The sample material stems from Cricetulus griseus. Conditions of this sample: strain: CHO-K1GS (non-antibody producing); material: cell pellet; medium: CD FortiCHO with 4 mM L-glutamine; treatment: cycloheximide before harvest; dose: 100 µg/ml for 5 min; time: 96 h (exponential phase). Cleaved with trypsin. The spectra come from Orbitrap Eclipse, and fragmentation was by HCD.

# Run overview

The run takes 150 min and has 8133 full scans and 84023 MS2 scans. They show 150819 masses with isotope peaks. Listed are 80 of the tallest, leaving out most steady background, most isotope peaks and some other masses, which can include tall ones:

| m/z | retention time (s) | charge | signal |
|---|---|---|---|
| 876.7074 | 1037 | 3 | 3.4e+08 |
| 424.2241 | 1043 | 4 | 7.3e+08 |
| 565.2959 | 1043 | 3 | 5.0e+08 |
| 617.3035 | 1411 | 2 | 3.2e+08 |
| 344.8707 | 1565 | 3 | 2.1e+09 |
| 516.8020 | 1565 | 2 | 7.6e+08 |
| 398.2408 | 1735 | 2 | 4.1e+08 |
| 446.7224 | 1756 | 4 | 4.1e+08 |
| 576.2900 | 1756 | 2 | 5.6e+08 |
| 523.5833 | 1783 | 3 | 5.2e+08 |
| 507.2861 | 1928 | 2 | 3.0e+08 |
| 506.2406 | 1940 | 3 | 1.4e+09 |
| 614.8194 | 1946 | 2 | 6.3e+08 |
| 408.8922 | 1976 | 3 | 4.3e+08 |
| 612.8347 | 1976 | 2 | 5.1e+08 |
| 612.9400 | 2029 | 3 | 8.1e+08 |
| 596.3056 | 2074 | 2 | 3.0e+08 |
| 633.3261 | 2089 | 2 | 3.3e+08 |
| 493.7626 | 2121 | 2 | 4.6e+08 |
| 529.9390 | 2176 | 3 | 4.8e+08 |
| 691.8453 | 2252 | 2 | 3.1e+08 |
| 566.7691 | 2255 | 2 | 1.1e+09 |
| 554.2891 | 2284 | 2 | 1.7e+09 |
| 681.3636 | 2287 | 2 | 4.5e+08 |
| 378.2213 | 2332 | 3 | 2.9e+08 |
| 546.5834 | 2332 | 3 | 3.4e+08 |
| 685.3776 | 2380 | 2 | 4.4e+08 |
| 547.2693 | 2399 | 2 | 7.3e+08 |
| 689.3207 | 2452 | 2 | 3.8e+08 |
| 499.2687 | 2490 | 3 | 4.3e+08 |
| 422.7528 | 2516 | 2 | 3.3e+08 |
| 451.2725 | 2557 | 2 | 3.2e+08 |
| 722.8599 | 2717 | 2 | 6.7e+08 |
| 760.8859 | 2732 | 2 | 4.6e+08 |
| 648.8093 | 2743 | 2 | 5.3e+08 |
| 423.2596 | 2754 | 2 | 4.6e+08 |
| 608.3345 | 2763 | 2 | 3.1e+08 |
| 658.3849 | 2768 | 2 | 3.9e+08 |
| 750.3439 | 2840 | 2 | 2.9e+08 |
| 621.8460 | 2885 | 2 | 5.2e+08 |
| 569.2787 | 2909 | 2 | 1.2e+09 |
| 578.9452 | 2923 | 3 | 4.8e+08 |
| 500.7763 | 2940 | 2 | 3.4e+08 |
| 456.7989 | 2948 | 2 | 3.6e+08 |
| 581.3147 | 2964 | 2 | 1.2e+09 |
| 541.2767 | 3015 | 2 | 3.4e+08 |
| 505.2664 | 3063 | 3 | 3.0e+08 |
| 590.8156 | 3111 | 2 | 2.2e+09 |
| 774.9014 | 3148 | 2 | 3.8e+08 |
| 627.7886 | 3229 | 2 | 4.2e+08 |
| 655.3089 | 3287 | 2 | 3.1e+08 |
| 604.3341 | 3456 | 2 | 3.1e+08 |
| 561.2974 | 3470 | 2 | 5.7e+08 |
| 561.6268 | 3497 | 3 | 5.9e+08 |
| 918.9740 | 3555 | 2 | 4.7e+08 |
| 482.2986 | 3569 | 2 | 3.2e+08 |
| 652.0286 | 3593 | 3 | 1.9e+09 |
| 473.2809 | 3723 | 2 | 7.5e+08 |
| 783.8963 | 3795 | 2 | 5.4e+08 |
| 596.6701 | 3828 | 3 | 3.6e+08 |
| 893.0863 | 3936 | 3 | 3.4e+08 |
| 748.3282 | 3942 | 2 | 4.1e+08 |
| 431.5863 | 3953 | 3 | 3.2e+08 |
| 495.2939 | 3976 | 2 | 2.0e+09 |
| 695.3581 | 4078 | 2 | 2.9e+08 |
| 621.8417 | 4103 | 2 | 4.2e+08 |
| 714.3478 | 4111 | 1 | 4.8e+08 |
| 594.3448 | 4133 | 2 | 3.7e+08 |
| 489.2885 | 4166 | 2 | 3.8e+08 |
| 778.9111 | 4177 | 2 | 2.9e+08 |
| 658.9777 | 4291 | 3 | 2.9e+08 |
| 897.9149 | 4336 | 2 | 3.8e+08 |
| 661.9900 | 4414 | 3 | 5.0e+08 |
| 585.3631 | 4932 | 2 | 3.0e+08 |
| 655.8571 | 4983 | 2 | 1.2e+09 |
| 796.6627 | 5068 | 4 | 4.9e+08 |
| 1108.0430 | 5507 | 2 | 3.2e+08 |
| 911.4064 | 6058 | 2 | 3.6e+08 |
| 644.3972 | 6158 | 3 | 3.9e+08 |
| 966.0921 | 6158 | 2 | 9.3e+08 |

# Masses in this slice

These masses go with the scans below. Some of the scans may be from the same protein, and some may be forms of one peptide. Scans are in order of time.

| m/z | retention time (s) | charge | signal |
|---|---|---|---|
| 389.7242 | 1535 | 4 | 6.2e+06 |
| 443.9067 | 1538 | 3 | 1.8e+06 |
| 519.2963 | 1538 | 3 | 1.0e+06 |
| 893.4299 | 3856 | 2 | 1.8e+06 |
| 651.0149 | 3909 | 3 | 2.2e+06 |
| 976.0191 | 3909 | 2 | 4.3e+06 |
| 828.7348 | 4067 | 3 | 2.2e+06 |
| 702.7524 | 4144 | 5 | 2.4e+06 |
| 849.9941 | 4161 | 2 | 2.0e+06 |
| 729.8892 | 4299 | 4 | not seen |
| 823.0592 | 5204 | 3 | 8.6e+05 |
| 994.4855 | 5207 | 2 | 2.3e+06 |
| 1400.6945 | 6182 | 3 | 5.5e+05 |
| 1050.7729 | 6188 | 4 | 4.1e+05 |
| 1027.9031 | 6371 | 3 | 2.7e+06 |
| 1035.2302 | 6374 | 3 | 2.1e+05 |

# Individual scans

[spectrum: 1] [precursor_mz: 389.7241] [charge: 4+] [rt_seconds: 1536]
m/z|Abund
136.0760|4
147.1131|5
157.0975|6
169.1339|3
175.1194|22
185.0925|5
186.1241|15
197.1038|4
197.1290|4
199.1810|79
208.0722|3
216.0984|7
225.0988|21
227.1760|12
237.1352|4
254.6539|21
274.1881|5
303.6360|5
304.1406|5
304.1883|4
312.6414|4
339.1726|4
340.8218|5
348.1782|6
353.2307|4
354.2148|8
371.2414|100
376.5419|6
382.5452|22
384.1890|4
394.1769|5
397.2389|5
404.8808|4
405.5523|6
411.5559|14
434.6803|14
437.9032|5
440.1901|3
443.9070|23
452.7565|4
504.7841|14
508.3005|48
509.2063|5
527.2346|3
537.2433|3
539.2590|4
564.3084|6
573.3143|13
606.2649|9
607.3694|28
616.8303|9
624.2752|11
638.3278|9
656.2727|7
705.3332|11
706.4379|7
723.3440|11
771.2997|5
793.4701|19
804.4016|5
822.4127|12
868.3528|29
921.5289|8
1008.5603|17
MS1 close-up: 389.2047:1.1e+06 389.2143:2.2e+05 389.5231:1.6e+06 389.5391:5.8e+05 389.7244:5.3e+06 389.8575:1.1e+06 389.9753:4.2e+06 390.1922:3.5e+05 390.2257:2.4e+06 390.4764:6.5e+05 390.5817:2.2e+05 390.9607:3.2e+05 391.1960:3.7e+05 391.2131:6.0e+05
Labelled peaks: 157.0975 internal PS-CO | 169.1339 internal PV-CO | 175.1194 y1 | 185.0925 internal PS | 186.1241 y3 2+ | 197.1038 internal SH-CO | 197.1290 internal PV | 199.1810 a2 | 216.0984 internal SQ | 225.0988 internal SH | 227.1760 b2 | 237.1352 internal VH | 254.6539 y4 2+ | 274.1881 y2 | 304.1883 y5 2+ | 353.2307 y3-H2O | 354.2148 y3-NH3 | 371.2414 y3 | 382.5452 y10 3+ | 397.2389 y7 2+ | 411.5559 y11 3+ | 440.1901 internal SHSQ | 443.9070 y12 3+ | 452.7565 y8-NH3 2+ | 504.7841 y9 2+ | 508.3005 y4 | 537.2433 internal PSHSQ | 564.3084 y10-H2O 2+ | 573.3143 y10 2+ | 607.3694 y5 | 616.8303 y11 2+ | 624.2752 internal PSHSQS | 706.4379 y6 | 793.4701 y7 | 921.5289 y8 | 1008.5603 y9
Assignment: LIPSHSQSVVHPVR
Estimated probability: 99%
Source protein: Basement membrane-specific heparan sulfate proteoglycan core protein (Hspg2, A0A8C2N3A8)
Likely interfering peptide: LGKPDFDC[+57.0215]SK/3 at m/z 389.52, with 147.1131 y1 | 394.1769 y3 | 509.2063 y4 | 656.2727 y5 | 771.2997 y6 | 868.3528 y7

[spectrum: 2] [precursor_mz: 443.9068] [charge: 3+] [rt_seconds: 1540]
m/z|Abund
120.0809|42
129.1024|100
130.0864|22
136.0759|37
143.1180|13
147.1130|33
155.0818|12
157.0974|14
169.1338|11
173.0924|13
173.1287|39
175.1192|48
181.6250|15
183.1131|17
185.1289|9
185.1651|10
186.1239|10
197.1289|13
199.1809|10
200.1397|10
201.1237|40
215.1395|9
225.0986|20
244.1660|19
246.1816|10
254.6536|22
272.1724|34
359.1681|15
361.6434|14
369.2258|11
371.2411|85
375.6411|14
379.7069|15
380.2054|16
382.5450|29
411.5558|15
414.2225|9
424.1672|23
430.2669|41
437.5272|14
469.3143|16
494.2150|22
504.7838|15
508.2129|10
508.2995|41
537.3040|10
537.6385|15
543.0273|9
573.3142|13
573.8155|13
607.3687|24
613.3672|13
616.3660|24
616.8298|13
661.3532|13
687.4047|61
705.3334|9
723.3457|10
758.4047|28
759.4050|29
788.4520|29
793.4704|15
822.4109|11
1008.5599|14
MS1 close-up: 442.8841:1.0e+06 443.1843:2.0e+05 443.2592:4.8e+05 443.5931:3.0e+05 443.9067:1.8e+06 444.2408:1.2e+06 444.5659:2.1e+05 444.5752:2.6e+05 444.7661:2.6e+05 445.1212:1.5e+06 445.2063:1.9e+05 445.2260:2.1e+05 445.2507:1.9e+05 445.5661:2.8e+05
Compared with scan 1, the neutral mass is about 226.17 Da lighter. Shared peaks include that scan's y5, y7, y9, y9 2+, y10 2+, y10 3+, y11 2+ and y11 3+.
Labelled peaks: 157.0974 a2 | 175.1192 y1 | 186.1239 y3 2+ | 254.6536 y4 2+ | 371.2411 y3 | 382.5450 y10 3+ | 411.5558 y11 3+ | 504.7838 y9 2+ | 508.2995 y4 | 573.3142 y10 2+ | 573.8155 y10 2+ iso1 | 607.3687 y5 | 616.8298 y11 2+ | 705.3334 b7-H2O | 723.3457 b7 | 793.4704 y7 | 822.4109 b8 | 1008.5599 y9
Assignment: PSHSQSVVHPVR
Estimated probability: 99%
Source protein: Basement membrane-specific heparan sulfate proteoglycan core protein (Hspg2, A0A8C2N3A8)

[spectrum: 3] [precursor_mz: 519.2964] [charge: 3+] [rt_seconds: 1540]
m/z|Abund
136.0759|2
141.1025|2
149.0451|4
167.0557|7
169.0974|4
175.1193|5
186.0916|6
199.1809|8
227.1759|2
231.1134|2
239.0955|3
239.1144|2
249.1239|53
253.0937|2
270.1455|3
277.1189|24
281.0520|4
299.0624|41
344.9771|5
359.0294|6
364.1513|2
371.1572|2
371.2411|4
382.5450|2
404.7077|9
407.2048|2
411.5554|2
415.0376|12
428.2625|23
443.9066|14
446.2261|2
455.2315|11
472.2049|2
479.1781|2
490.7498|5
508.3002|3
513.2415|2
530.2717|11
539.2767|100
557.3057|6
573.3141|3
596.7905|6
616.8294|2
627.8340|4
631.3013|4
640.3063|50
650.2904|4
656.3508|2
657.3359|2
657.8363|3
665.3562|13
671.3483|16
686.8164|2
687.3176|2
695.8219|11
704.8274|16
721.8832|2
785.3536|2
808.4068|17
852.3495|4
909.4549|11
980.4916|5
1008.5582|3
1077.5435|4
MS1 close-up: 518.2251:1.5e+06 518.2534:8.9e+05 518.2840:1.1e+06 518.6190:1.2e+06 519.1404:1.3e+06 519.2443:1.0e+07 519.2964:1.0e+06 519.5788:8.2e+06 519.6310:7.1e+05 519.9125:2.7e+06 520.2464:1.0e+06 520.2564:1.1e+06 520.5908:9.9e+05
Same neutral mass as scan 1, in a different charge state and at about the same time. The peaks in common include scan 1's y1, y3, y4, y9, y10 2+, y11 2+, y11 3+ and y12 3+.
Labelled peaks: 175.1193 y1 | 199.1809 a2 | 227.1759 b2 | 371.2411 y3 | 411.5554 y11 3+ | 443.9066 y12 3+ | 508.3002 y4 | 573.3141 y10 2+ | 616.8294 y11 2+ | 656.3508 y12-H2O 2+ | 665.3562 y12 2+ | 1008.5582 y9
Assignment: LIPSHSQSVVHPVR
Estimated probability: 90%
Source protein: Basement membrane-specific heparan sulfate proteoglycan core protein (Hspg2, A0A8C2N3A8)
Likely interfering peptide: FESDPATHNEPGVR/3 at m/z 519.24, with 277.1189 b2 | 364.1513 b3 | 428.2625 y4 | 479.1781 b4 | 557.3057 y5 | 671.3483 y6 | 808.4068 y7 | 909.4549 y8 | 980.4916 y9 | 1077.5435 y10

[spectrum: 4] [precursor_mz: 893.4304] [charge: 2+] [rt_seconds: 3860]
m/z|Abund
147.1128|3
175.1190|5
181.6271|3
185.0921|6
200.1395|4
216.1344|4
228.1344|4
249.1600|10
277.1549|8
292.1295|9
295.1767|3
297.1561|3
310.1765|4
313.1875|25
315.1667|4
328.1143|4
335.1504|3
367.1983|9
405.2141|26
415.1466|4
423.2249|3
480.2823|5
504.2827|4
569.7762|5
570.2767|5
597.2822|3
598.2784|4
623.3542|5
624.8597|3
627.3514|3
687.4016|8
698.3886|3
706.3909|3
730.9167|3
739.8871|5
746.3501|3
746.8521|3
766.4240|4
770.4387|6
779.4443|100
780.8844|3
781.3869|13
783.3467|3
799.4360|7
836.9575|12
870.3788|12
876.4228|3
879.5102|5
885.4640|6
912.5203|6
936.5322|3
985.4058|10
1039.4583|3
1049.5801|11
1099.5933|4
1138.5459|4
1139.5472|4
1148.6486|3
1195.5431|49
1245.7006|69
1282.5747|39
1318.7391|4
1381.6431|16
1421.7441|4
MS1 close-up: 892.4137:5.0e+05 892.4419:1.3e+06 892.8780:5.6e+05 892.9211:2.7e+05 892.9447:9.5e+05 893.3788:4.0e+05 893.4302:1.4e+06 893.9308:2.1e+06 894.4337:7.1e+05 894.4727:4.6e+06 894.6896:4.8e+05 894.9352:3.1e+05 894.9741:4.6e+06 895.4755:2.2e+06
Labelled peaks: 175.1190 y1 | 249.1600 a2 | 277.1549 b2 | 297.1561 internal QVS-H2O | 315.1667 internal QVS | 335.1504 y2 | 405.2141 b3 | 504.2827 b4 | 597.2822 y4 | 598.2784 y10 2+ | 746.3501 y13-H2O 2+ | 746.8521 y13-H2O 2+ iso1 | 783.3467 y6 | 870.3788 y7 | 985.4058 y8 | 1195.5431 y10 | 1282.5747 y11 | 1381.6431 y12
Assignment: LYQVSPIDSGEYVC[+57.0215]R
Estimated probability: 99%
Source protein: Basement membrane-specific heparan sulfate proteoglycan core protein (Hspg2, A0A8C2N3A8)

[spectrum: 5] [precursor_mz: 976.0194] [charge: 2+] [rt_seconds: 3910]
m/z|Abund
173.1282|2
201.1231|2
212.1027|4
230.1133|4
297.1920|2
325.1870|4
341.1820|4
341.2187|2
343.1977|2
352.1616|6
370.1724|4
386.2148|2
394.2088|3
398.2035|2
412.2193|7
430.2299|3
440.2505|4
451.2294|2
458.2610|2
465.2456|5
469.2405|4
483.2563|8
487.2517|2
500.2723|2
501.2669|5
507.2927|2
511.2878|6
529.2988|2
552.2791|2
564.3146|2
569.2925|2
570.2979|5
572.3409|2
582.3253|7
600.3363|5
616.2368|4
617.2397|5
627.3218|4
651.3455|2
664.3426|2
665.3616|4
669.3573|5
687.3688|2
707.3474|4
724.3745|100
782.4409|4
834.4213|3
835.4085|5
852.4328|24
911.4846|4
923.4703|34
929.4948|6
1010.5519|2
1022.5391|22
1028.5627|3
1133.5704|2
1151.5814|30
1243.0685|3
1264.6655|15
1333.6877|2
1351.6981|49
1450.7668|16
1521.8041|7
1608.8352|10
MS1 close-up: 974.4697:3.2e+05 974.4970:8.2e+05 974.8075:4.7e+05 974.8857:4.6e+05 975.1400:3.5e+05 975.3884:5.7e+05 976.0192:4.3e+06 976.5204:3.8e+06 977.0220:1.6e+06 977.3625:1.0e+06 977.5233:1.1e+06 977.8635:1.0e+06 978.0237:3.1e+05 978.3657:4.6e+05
Labelled peaks: 173.1282 internal SI-CO | 201.1231 internal SI | 212.1027 b3-H2O | 230.1133 b3 | 325.1870 b4-H2O | 343.1977 b4 | 386.2148 y4 | 412.2193 b5-H2O | 430.2299 b5 | 483.2563 b6-H2O | 501.2669 b6 | 570.2979 y6 | 572.3409 a7 | 582.3253 b7-H2O | 600.3363 b7 | 627.3218 y7 | 669.3573 b8-H2O | 687.3688 b8 | 707.3474 y8-NH3 | 724.3745 y8 | 782.4409 b9-H2O | 834.4213 y9-H2O | 835.4085 y9-NH3 | 852.4328 y9 | 911.4846 b10-H2O | 923.4703 y10 | 929.4948 b10 | 1010.5519 b11-H2O | 1022.5391 y11 | 1028.5627 b11 | 1133.5704 y12-H2O | 1151.5814 y12 | 1264.6655 y13 | 1333.6877 y14-H2O | 1351.6981 y14 | 1450.7668 y15 | 1521.8041 y16 | 1608.8352 y17
Assignment: AASISAVSLEVAQPGPSGGPR
Estimated probability: 99%
Source protein: Basement membrane-specific heparan sulfate proteoglycan core protein (Hspg2, A0A8C2N3A8)

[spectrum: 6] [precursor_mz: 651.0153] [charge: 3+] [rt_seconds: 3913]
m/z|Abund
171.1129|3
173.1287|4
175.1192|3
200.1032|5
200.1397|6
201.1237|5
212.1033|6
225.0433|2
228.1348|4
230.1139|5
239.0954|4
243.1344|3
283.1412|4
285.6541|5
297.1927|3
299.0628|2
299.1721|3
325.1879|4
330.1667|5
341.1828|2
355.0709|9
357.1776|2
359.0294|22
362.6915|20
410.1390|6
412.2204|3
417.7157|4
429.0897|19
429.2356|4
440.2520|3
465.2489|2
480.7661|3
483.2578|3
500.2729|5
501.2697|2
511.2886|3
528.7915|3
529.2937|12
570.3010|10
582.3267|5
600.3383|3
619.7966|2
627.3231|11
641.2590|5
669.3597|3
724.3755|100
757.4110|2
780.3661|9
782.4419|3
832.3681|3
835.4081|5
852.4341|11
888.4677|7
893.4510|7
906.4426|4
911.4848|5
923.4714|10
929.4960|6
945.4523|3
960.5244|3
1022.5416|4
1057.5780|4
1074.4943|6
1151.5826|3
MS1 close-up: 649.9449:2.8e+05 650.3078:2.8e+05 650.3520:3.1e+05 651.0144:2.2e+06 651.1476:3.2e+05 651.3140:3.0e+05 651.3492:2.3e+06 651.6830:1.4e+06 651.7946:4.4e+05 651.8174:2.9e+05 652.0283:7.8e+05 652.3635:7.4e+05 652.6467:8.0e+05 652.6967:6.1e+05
The same neutral mass as scan 5, in a different charge state and at about the same time. The peaks in common include that scan's b10, y6, y7, y8, y9, y10, y11 and y12.
Labelled peaks: 171.1129 internal AV | 173.1287 internal SI-CO | 175.1192 y1 | 200.1032 internal AQ | 201.1237 internal SI | 212.1033 b3-H2O | 230.1139 b3 | 243.1344 internal LE | 283.1412 internal QPG | 285.6541 y6 2+ | 299.1721 internal VAQ | 325.1879 b4-H2O | 330.1667 internal SLE | 362.6915 y8 2+ | 412.2204 b5-H2O | 417.7157 y9-H2O 2+ | 429.2356 internal VSLE | 483.2578 b6-H2O | 501.2697 b6 | 570.3010 y6 | 582.3267 b7-H2O | 600.3383 b7 | 627.3231 y7 | 669.3597 b8-H2O | 724.3755 y8 | 782.4419 b9-H2O | 835.4081 y9-NH3 | 852.4341 y9 | 906.4426 y10-NH3 | 911.4848 b10-H2O | 923.4714 y10 | 929.4960 b10 | 1022.5416 y11 | 1151.5826 y12
Assignment: AASISAVSLEVAQPGPSGGPR
Estimated probability: 99%
Source protein: Basement membrane-specific heparan sulfate proteoglycan core protein (Hspg2, A0A8C2N3A8)

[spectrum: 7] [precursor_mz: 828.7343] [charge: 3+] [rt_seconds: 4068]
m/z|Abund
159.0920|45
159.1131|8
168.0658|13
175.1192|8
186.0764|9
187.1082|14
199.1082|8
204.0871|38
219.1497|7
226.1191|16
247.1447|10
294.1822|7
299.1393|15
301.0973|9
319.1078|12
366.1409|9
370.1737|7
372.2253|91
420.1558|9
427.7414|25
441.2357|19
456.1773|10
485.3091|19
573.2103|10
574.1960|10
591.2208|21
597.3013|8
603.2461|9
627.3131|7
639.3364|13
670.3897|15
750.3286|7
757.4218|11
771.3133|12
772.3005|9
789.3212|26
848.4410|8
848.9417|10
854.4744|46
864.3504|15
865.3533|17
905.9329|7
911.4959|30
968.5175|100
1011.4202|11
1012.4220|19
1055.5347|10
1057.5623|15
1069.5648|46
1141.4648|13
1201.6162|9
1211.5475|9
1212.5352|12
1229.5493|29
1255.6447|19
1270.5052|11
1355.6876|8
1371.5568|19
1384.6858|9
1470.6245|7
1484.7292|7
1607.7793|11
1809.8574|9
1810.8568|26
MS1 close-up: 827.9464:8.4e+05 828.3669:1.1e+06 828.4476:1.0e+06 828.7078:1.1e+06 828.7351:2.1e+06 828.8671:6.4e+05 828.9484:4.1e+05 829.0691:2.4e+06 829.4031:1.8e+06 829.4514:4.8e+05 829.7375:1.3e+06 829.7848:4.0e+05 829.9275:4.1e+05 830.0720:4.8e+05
Labelled peaks: 159.0920 immonium W | 199.1082 internal PT | 226.1191 internal PQ | 301.0973 b3-H2O | 319.1078 b3 | 370.1737 internal TGNP | 372.2253 y3 | 420.1558 b4 | 427.7414 y8 2+ | 441.2357 internal PTLE | 485.3091 y4 | 573.2103 b6-H2O | 574.1960 b6-NH3 | 591.2208 b6 | 627.3131 internal PTLEW | 639.3364 internal PTPTLE | 670.3897 y6 | 757.4218 y7 | 771.3133 b8-H2O | 772.3005 b8-NH3 | 789.3212 b8 | 848.4410 y16 2+ | 848.9417 y16 2+ iso1 | 854.4744 y8 | 911.4959 y9 | 968.5175 y10 | 1069.5648 y11 | 1211.5475 b12-H2O | 1229.5493 b12 | 1255.6447 y12 | 1384.6858 y13
Assignment: C[+57.0215]SATGNPTPTLEWTGGPSGQLPQK
Estimated probability: 99%
Source protein: Basement membrane-specific heparan sulfate proteoglycan core protein (Hspg2, A0A8C2N3A8)

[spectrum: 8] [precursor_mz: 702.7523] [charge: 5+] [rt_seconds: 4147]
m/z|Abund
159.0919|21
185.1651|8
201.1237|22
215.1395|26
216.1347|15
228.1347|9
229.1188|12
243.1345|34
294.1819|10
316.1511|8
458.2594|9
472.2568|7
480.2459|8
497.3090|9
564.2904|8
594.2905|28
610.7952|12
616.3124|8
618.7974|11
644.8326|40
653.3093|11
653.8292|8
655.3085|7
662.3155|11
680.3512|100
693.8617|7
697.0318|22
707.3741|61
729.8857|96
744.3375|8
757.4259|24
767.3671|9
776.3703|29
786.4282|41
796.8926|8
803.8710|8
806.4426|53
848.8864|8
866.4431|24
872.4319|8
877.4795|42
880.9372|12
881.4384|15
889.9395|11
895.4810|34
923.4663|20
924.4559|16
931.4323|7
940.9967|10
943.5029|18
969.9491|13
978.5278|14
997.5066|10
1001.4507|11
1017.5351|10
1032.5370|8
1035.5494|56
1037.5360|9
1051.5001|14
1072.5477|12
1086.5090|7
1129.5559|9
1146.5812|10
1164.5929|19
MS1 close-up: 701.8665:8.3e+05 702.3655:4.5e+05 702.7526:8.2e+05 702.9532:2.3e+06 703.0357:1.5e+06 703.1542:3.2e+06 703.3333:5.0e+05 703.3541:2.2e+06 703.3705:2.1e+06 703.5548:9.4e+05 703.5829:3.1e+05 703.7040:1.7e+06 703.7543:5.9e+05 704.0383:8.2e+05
Labelled peaks: 159.0919 immonium W | 201.1237 internal SL | 215.1395 a2 | 228.1347 internal LN | 229.1188 internal LD | 243.1345 b2 | 316.1511 internal SLD | 618.7974 b12 2+ | 644.8326 y11 2+ | 653.3093 b13-H2O 2+ | 662.3155 b13 2+ | 680.3512 y12 2+ | 729.8857 y13 2+ | 767.3671 b15-H2O 2+ | 776.3703 b15 2+ | 786.4282 y14 2+ | 866.4431 y15 2+ | 872.4319 b25 3+ | 889.9395 b17 2+ | 895.4810 y7 | 923.4663 y16 2+ | 969.9491 b18 2+ | 1032.5370 y8 | 1051.5001 b10
Assignment: IETSPSHVAEGQSLDLNC[+57.0215]LVAGQAHPQISWHK
Estimated probability: 90%
Source protein: Basement membrane-specific heparan sulfate proteoglycan core protein (Hspg2, A0A8C2N3A8)

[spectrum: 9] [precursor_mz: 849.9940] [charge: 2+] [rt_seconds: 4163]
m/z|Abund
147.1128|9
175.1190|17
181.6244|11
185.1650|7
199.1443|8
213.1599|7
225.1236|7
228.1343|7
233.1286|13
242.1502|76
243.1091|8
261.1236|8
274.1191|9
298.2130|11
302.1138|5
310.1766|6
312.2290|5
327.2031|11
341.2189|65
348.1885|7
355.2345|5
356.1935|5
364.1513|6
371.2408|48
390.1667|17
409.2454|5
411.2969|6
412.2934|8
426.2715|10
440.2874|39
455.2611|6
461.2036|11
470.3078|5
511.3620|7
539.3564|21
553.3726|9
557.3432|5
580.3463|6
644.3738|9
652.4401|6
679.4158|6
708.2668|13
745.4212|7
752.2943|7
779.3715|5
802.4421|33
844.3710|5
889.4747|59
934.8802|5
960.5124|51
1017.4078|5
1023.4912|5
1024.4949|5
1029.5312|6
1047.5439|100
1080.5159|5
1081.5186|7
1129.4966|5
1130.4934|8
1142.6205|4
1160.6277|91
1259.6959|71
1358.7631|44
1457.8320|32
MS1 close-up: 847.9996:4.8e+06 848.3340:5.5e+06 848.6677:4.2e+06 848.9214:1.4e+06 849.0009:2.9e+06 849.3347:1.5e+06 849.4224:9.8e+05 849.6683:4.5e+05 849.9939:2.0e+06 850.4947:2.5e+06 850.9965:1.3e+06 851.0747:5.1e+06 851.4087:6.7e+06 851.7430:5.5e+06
Labelled peaks: 175.1190 y1 | 185.1650 internal VL-CO | 199.1443 internal VV | 213.1599 internal VL | 225.1236 b2-NH3 | 228.1343 internal QV | 242.1502 b2 | 298.2130 internal VVV | 312.2290 internal VVL | 327.2031 internal QVV | 341.2189 b3 | 371.2408 y3 | 411.2969 internal VVVL | 412.2934 a4 | 426.2715 internal QVVV | 440.2874 b4 | 470.3078 y4 | 511.3620 a5 | 539.3564 b5 | 557.3432 y5 | 644.3738 y6 | 652.4401 b6 | 745.4212 y7 | 802.4421 y8 | 889.4747 y9 | 960.5124 y10 | 1029.5312 y11-H2O | 1047.5439 y11 | 1160.6277 y12 | 1259.6959 y13 | 1358.7631 y14 | 1457.8320 y15
Assignment: IQVVVLSASGTSSVPVR
Estimated probability: 99%
Source protein: Basement membrane-specific heparan sulfate proteoglycan core protein (Hspg2, A0A8C2N3A8)

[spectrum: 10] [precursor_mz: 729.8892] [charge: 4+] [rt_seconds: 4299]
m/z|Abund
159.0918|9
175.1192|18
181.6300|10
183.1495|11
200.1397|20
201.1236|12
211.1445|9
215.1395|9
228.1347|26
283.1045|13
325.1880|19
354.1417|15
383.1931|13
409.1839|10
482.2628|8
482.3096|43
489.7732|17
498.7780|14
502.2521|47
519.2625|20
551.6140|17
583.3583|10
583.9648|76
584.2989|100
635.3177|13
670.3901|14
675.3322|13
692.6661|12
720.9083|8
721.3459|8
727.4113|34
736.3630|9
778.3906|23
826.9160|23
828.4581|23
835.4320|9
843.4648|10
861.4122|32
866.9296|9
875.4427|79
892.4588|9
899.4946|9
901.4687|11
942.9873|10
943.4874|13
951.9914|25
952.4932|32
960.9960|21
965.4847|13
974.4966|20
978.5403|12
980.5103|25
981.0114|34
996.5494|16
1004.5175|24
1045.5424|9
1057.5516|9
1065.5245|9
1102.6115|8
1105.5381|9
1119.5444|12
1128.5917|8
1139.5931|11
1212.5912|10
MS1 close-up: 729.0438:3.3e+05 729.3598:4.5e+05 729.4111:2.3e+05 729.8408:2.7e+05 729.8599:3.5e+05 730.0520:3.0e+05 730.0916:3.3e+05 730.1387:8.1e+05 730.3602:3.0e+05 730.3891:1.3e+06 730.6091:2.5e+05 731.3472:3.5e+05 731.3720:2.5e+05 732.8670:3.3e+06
Labelled peaks: 175.1192 y1 | 383.1931 b4-H2O | 482.2628 b5-H2O | 482.3096 y4 | 489.7732 y10-H2O 2+ | 498.7780 y10 2+ | 583.3583 y5 | 670.3901 y6 | 727.4113 y7 | 828.4581 y8 | 899.4946 y9 | 901.4687 b18-H2O 2+ | 951.9914 b19-H2O 2+ | 952.4932 b19-H2O 2+ iso1 | 960.9960 b19 2+ | 978.5403 y10-H2O | 996.5494 y10 | 1057.5516 y21-H2O 2+
Assignment: EASIVVSVLHGVHSGPSYTPATGSTPPIR
Estimated probability: 90%
Source protein: Basement membrane-specific heparan sulfate proteoglycan core protein (Hspg2, A0A8C2N3A8)
Likely interfering peptide: RVPAPTNLQFTEVTPESFR/3 at m/z 730.39, with 635.3177 y5 | 736.3630 y6 | 835.4320 y7 | 1065.5245 y9 | 1212.5912 y10

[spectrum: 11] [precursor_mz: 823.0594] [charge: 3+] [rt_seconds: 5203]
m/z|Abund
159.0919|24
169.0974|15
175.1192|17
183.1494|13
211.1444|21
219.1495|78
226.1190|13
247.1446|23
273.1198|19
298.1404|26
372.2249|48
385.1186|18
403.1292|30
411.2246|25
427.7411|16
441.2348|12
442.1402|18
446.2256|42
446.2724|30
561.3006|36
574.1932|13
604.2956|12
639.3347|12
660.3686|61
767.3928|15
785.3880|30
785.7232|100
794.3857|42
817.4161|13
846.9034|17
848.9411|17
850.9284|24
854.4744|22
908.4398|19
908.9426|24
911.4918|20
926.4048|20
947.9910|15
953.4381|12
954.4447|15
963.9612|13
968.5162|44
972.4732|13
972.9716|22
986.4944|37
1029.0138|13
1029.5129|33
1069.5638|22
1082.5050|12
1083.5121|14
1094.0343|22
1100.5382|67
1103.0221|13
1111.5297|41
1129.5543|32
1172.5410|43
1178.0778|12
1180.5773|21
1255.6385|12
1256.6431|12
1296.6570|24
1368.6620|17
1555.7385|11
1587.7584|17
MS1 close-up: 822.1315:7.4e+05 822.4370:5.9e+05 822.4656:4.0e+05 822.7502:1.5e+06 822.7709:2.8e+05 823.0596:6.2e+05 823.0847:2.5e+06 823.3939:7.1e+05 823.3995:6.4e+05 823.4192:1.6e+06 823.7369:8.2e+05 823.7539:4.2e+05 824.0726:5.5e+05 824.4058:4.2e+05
Labelled peaks: 159.0919 immonium W | 372.2249 y3 | 385.1186 b4-H2O | 403.1292 b4 | 427.7411 y8 2+ | 442.1402 b5-H2O | 574.1932 b6 | 854.4744 y8 | 911.4918 y9 | 968.5162 y10 | 1069.5638 y11 | 1255.6385 y12 | 1256.6431 y12 iso1
Assignment: C[+39.9949]SATGNPTPTLEWTGGPSGQLPQK
Estimated probability: 35%
Other contenders: something else [65%]
Source protein: Basement membrane-specific heparan sulfate proteoglycan core protein (Hspg2, A0A8C2N3A8), if the peptide is right

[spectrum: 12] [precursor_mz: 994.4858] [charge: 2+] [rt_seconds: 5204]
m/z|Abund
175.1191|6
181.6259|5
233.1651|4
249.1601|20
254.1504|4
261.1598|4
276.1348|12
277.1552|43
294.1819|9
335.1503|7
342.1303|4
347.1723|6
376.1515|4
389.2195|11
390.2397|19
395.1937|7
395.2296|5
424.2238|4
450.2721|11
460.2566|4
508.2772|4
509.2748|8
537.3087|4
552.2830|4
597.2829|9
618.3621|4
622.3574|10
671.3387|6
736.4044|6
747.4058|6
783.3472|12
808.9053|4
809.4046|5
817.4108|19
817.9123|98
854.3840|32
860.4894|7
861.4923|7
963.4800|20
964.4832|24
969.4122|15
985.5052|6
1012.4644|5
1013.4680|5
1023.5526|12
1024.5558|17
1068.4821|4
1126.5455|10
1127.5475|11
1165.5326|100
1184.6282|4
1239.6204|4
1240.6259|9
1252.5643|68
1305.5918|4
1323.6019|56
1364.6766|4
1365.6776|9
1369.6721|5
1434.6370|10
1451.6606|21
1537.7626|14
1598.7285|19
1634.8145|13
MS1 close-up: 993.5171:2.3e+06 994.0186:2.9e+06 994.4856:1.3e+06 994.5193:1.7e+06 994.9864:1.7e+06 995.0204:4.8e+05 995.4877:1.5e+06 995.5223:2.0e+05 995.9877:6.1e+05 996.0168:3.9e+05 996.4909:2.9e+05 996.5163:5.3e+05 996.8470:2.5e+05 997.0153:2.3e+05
Labelled peaks: 175.1191 y1 | 233.1651 internal IF-CO | 249.1601 a2 | 261.1598 internal IF | 276.1348 internal FQ | 277.1552 b2 | 335.1503 y2 | 347.1723 internal FQA | 389.2195 internal IFQ | 390.2397 b3 | 424.2238 internal YIF | 460.2566 internal IFQA | 537.3087 b4 | 552.2830 internal YIFQ | 597.2829 y4 | 736.4044 b6 | 783.3472 y6 | 854.3840 y7 | 969.4122 y8 | 1068.4821 y9 | 1165.5326 y10 | 1252.5643 y11 | 1305.5918 y12-H2O | 1323.6019 y12 | 1434.6370 y13-NH3 | 1451.6606 y13 | 1598.7285 y14
Assignment: LYIFQASPVDAGEYVC[+57.0215]R
Estimated probability: 99%
Source protein: Basement membrane-specific heparan sulfate proteoglycan core protein (Hspg2, A0A8C2N3A8)

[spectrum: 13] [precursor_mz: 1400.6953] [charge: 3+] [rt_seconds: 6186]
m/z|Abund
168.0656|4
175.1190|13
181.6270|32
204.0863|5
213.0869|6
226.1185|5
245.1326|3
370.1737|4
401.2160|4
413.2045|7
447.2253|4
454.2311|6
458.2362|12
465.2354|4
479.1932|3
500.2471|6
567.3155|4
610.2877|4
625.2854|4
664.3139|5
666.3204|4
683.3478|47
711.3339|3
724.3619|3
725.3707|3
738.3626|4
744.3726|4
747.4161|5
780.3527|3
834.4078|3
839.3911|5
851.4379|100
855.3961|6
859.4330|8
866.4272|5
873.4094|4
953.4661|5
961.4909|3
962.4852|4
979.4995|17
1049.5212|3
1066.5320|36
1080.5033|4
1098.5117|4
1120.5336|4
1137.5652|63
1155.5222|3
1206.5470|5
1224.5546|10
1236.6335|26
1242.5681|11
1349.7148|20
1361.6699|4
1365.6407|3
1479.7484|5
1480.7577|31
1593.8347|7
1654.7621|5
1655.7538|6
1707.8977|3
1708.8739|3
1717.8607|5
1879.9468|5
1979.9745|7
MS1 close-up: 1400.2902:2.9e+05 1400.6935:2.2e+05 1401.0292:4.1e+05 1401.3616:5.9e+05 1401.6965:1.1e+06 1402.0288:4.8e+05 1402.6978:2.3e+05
Labelled peaks: 175.1190 y1 | 213.0869 internal DP | 226.1185 internal PQ | 245.1326 internal IM | 370.1737 internal SGPQ | 401.2160 y3 | 413.2045 internal PLSD | 447.2253 b4-H2O | 454.2311 internal PDIQ | 458.2362 y4 | 465.2354 b4 | 567.3155 internal PDIQI | 610.2877 b5-H2O | 625.2854 internal PLSDPD | 666.3204 y6-NH3 | 683.3478 y6 | 711.3339 b6-H2O | 834.4078 y8-NH3 | 851.4379 y8 | 855.3961 b8-H2O | 873.4094 b8 | 961.4909 y9-H2O | 962.4852 y9-NH3 | 979.4995 y9 | 1066.5320 y10 | 1080.5033 b10-H2O | 1098.5117 b10 | 1120.5336 y11-NH3 | 1137.5652 y11 | 1155.5222 b11 | 1224.5546 b12-H2O | 1236.6335 y12 | 1242.5681 b12 | 1349.7148 y13 | 1479.7484 y28 2+ | 1480.7577 y14 | 1593.8347 y15 | 1654.7621 b16 | 1655.7538 b16 iso1 | 1707.8977 y16 | 1979.9745 y19
Assignment: YTLSYTSGPQGSPLSDPDIQITGNNIMLVASQPAPQGPER
Estimated probability: 99%
Source protein: Basement membrane-specific heparan sulfate proteoglycan core protein (Hspg2, A0A8C2N3A8)

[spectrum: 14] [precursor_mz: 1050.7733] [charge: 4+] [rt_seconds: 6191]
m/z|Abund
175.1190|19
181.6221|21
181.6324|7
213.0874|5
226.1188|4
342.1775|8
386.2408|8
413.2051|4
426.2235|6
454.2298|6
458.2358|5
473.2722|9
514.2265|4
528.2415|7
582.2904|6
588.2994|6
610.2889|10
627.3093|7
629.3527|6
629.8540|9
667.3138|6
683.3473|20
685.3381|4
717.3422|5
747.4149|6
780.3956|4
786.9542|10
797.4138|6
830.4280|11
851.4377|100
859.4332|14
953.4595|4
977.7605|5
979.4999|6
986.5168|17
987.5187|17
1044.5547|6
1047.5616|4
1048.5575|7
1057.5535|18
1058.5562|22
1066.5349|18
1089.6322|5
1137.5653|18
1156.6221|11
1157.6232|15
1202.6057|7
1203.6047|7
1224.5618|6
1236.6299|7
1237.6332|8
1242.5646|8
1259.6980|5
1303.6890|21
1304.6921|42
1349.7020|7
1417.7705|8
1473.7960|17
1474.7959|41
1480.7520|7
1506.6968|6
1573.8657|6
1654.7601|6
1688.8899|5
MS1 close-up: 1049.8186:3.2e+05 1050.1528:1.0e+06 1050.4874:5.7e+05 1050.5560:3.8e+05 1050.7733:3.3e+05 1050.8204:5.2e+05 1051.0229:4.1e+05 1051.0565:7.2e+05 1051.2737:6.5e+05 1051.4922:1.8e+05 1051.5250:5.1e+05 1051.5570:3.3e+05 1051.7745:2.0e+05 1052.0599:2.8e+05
Same neutral mass as scan 13, in a different charge state and at about the same time. Recurring here: scan 13's y4, y6, y8, y9, y10, y11, y12 and y14.
Labelled peaks: 175.1190 y1 | 342.1775 y6 2+ | 413.2051 internal PLSD | 426.2235 y8 2+ | 454.2298 internal PDIQ | 458.2358 y4 | 610.2889 b5-H2O | 683.3473 y6 | 851.4377 y8 | 979.4999 y9 | 1066.5349 y10 | 1137.5653 y11 | 1224.5618 b12-H2O | 1236.6299 y12 | 1237.6332 y12 iso1 | 1242.5646 b12 | 1480.7520 y14 | 1654.7601 b16
Assignment: YTLSYTSGPQGSPLSDPDIQITGNNIMLVASQPAPQGPER
Estimated probability: 90%
Source protein: Basement membrane-specific heparan sulfate proteoglycan core protein (Hspg2, A0A8C2N3A8)
Likely interfering peptide: LAGGNDVGIFVAGVLEDSPAAK/2 at m/z 1050.56, with 386.2408 y4 | 473.2722 y5 | 528.2415 b6 | 588.2994 y6 | 627.3093 b7 | 717.3422 y7 | 797.4138 b9 | 830.4280 y8 | 986.5168 y10 | 1057.5535 y11 | 1156.6221 y12 | 1303.6890 y13 | 1473.7960 y15

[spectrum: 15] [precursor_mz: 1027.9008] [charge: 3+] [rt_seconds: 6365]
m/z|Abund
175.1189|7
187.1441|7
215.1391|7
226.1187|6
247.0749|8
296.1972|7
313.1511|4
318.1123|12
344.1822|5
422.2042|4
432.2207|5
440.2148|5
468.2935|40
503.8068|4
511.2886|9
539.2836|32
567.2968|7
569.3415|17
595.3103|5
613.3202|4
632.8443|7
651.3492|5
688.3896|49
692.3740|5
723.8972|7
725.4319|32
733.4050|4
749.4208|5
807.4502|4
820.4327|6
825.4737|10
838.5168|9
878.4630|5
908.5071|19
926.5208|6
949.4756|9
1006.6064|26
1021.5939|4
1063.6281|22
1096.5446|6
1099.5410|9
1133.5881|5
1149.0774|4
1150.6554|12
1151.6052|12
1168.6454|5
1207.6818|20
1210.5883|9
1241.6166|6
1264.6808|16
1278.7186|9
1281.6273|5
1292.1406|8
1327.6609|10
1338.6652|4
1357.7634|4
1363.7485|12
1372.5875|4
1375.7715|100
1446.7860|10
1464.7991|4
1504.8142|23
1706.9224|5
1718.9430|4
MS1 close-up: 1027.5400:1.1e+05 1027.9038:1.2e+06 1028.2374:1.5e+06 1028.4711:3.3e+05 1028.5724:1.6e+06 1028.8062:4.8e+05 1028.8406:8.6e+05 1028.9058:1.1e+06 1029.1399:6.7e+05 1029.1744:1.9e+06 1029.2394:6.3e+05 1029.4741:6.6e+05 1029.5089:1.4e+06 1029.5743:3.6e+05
Labelled peaks: 175.1189 y1 | 187.1441 internal TI-CO | 215.1391 internal TI | 226.1187 internal PAG | 313.1511 internal PAGS | 344.1822 internal TIE | 422.2042 b5-H2O | 440.2148 b5 | 468.2935 y4 | 503.8068 y10 2+ | 511.2886 a6 | 539.2836 b6 | 569.3415 y5 | 613.3202 internal PLESSV | 688.3896 y15 2+ | 725.4319 y7 | 749.4208 b8 | 838.5168 y8 | 878.4630 b9 | 1006.6064 y10 | 1063.6281 y11 | 1133.5881 b12-H2O | 1150.6554 y12 | 1151.6052 b12 | 1207.6818 y13 | 1264.6808 b13 | 1278.7186 y14 | 1357.7634 y15-H2O | 1363.7485 b14 | 1375.7715 y15 | 1446.7860 b15-H2O | 1464.7991 b15 | 1504.8142 y16 | 1706.9224 b17 | 1718.9430 y18
Assignment: VEGGPVPLESSVLVTIEPAGSGPALGVTPPVR
Estimated probability: 99%
Source protein: Basement membrane-specific heparan sulfate proteoglycan core protein (Hspg2, A0A8C2N3A8)
Likely interfering peptide: FTLDC[+57.0215]THPVEDGIMDAANFEQFLQER/3 at m/z 1028.47, with 432.2207 y3 | 692.3740 y5 | 820.4327 y6 | 949.4756 y7 | 1096.5446 y8 | 1210.5883 y9 | 1281.6273 y10 | 1372.5875 b12

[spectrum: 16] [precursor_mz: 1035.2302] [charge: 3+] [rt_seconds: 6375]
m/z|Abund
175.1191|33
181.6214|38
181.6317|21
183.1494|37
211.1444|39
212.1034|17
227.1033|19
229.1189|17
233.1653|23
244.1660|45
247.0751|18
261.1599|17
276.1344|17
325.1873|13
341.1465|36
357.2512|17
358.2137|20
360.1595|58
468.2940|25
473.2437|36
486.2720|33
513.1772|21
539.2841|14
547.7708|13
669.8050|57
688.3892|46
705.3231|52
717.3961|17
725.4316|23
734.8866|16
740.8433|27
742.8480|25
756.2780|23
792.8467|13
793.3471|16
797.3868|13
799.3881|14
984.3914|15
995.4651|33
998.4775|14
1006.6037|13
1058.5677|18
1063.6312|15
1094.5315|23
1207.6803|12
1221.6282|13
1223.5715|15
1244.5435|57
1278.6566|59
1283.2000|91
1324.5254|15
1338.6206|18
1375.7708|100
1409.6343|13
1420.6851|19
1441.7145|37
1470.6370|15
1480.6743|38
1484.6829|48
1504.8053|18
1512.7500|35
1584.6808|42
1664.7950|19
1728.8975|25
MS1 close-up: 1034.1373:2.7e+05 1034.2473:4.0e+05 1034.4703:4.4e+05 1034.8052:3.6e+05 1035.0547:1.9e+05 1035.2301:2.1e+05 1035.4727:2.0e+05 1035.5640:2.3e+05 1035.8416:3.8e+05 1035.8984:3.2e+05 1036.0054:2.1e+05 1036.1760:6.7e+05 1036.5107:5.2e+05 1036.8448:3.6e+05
Labelled peaks: 175.1191 y1 | 212.1034 internal GGP | 229.1189 b2 | 341.1465 internal EGGP | 468.2940 y4 | 539.2841 b6 | 688.3892 y15 2+ | 725.4316 y7 | 1006.6037 y10 | 1063.6312 y11 | 1207.6803 y13 | 1283.2000 y26 2+ | 1375.7708 y15 | 1504.8053 y16 | 1728.8975 b17
Assignment: VEGGPVPLESSVLVTIEPAGSGPALGVTPPVR with a sodium ion in place of a proton (+21.982 Da) (unlocalised)
Estimated probability: 40%
Other contenders: something else [60%]
Source protein: Basement membrane-specific heparan sulfate proteoglycan core protein (Hspg2, A0A8C2N3A8), if the peptide is right

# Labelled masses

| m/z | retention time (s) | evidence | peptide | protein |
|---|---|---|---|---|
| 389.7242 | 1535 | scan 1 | LIPSHSQSVVHPVR | Hspg2 |
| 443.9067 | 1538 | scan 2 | PSHSQSVVHPVR | Hspg2 |
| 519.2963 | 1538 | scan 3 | LIPSHSQSVVHPVR | Hspg2 |
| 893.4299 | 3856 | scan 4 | LYQVSPIDSGEYVC[+57.0215]R | Hspg2 |
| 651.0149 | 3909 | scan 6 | AASISAVSLEVAQPGPSGGPR | Hspg2 |
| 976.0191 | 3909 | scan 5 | AASISAVSLEVAQPGPSGGPR | Hspg2 |
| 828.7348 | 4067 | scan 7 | C[+57.0215]SATGNPTPTLEWTGGPSGQLPQK | Hspg2 |
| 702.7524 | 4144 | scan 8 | IETSPSHVAEGQSLDLNC[+57.0215]LVAGQAHPQISWHK | Hspg2 |
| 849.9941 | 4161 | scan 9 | IQVVVLSASGTSSVPVR | Hspg2 |
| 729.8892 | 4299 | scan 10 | EASIVVSVLHGVHSGPSYTPATGSTPPIR | Hspg2 |
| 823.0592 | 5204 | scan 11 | C[+39.9949]SATGNPTPTLEWTGGPSGQLPQK (only a guess) | Hspg2, if the peptide is right |
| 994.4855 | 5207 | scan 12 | LYIFQASPVDAGEYVC[+57.0215]R | Hspg2 |
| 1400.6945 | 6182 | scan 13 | YTLSYTSGPQGSPLSDPDIQITGNNIMLVASQPAPQGPER | Hspg2 |
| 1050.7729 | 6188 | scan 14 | YTLSYTSGPQGSPLSDPDIQITGNNIMLVASQPAPQGPER | Hspg2 |
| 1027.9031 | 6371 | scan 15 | VEGGPVPLESSVLVTIEPAGSGPALGVTPPVR | Hspg2 |
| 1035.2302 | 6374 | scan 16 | VEGGPVPLESSVLVTIEPAGSGPALGVTPPVR and a sodium ion in place of a proton (+21.982 Da), position not fixed by the fragments (only a guess) | Hspg2, if the peptide is right |

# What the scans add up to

- Scans 1, 2, 3, 4, 5, 6, 7, 8, 9, 10, 12, 13, 14 and 15: 11 peptides of Basement membrane-specific heparan sulfate proteoglycan core protein (Hspg2, A0A8C2N3A8). These scans cover residues 1417-1456, 1503-1523, 1886-1909, 2037-2053, 2126-2154, 2296-2312, 2394-2472 and 2524-2537 of its 4388 residues. Scans 11 and 16 may belong here too.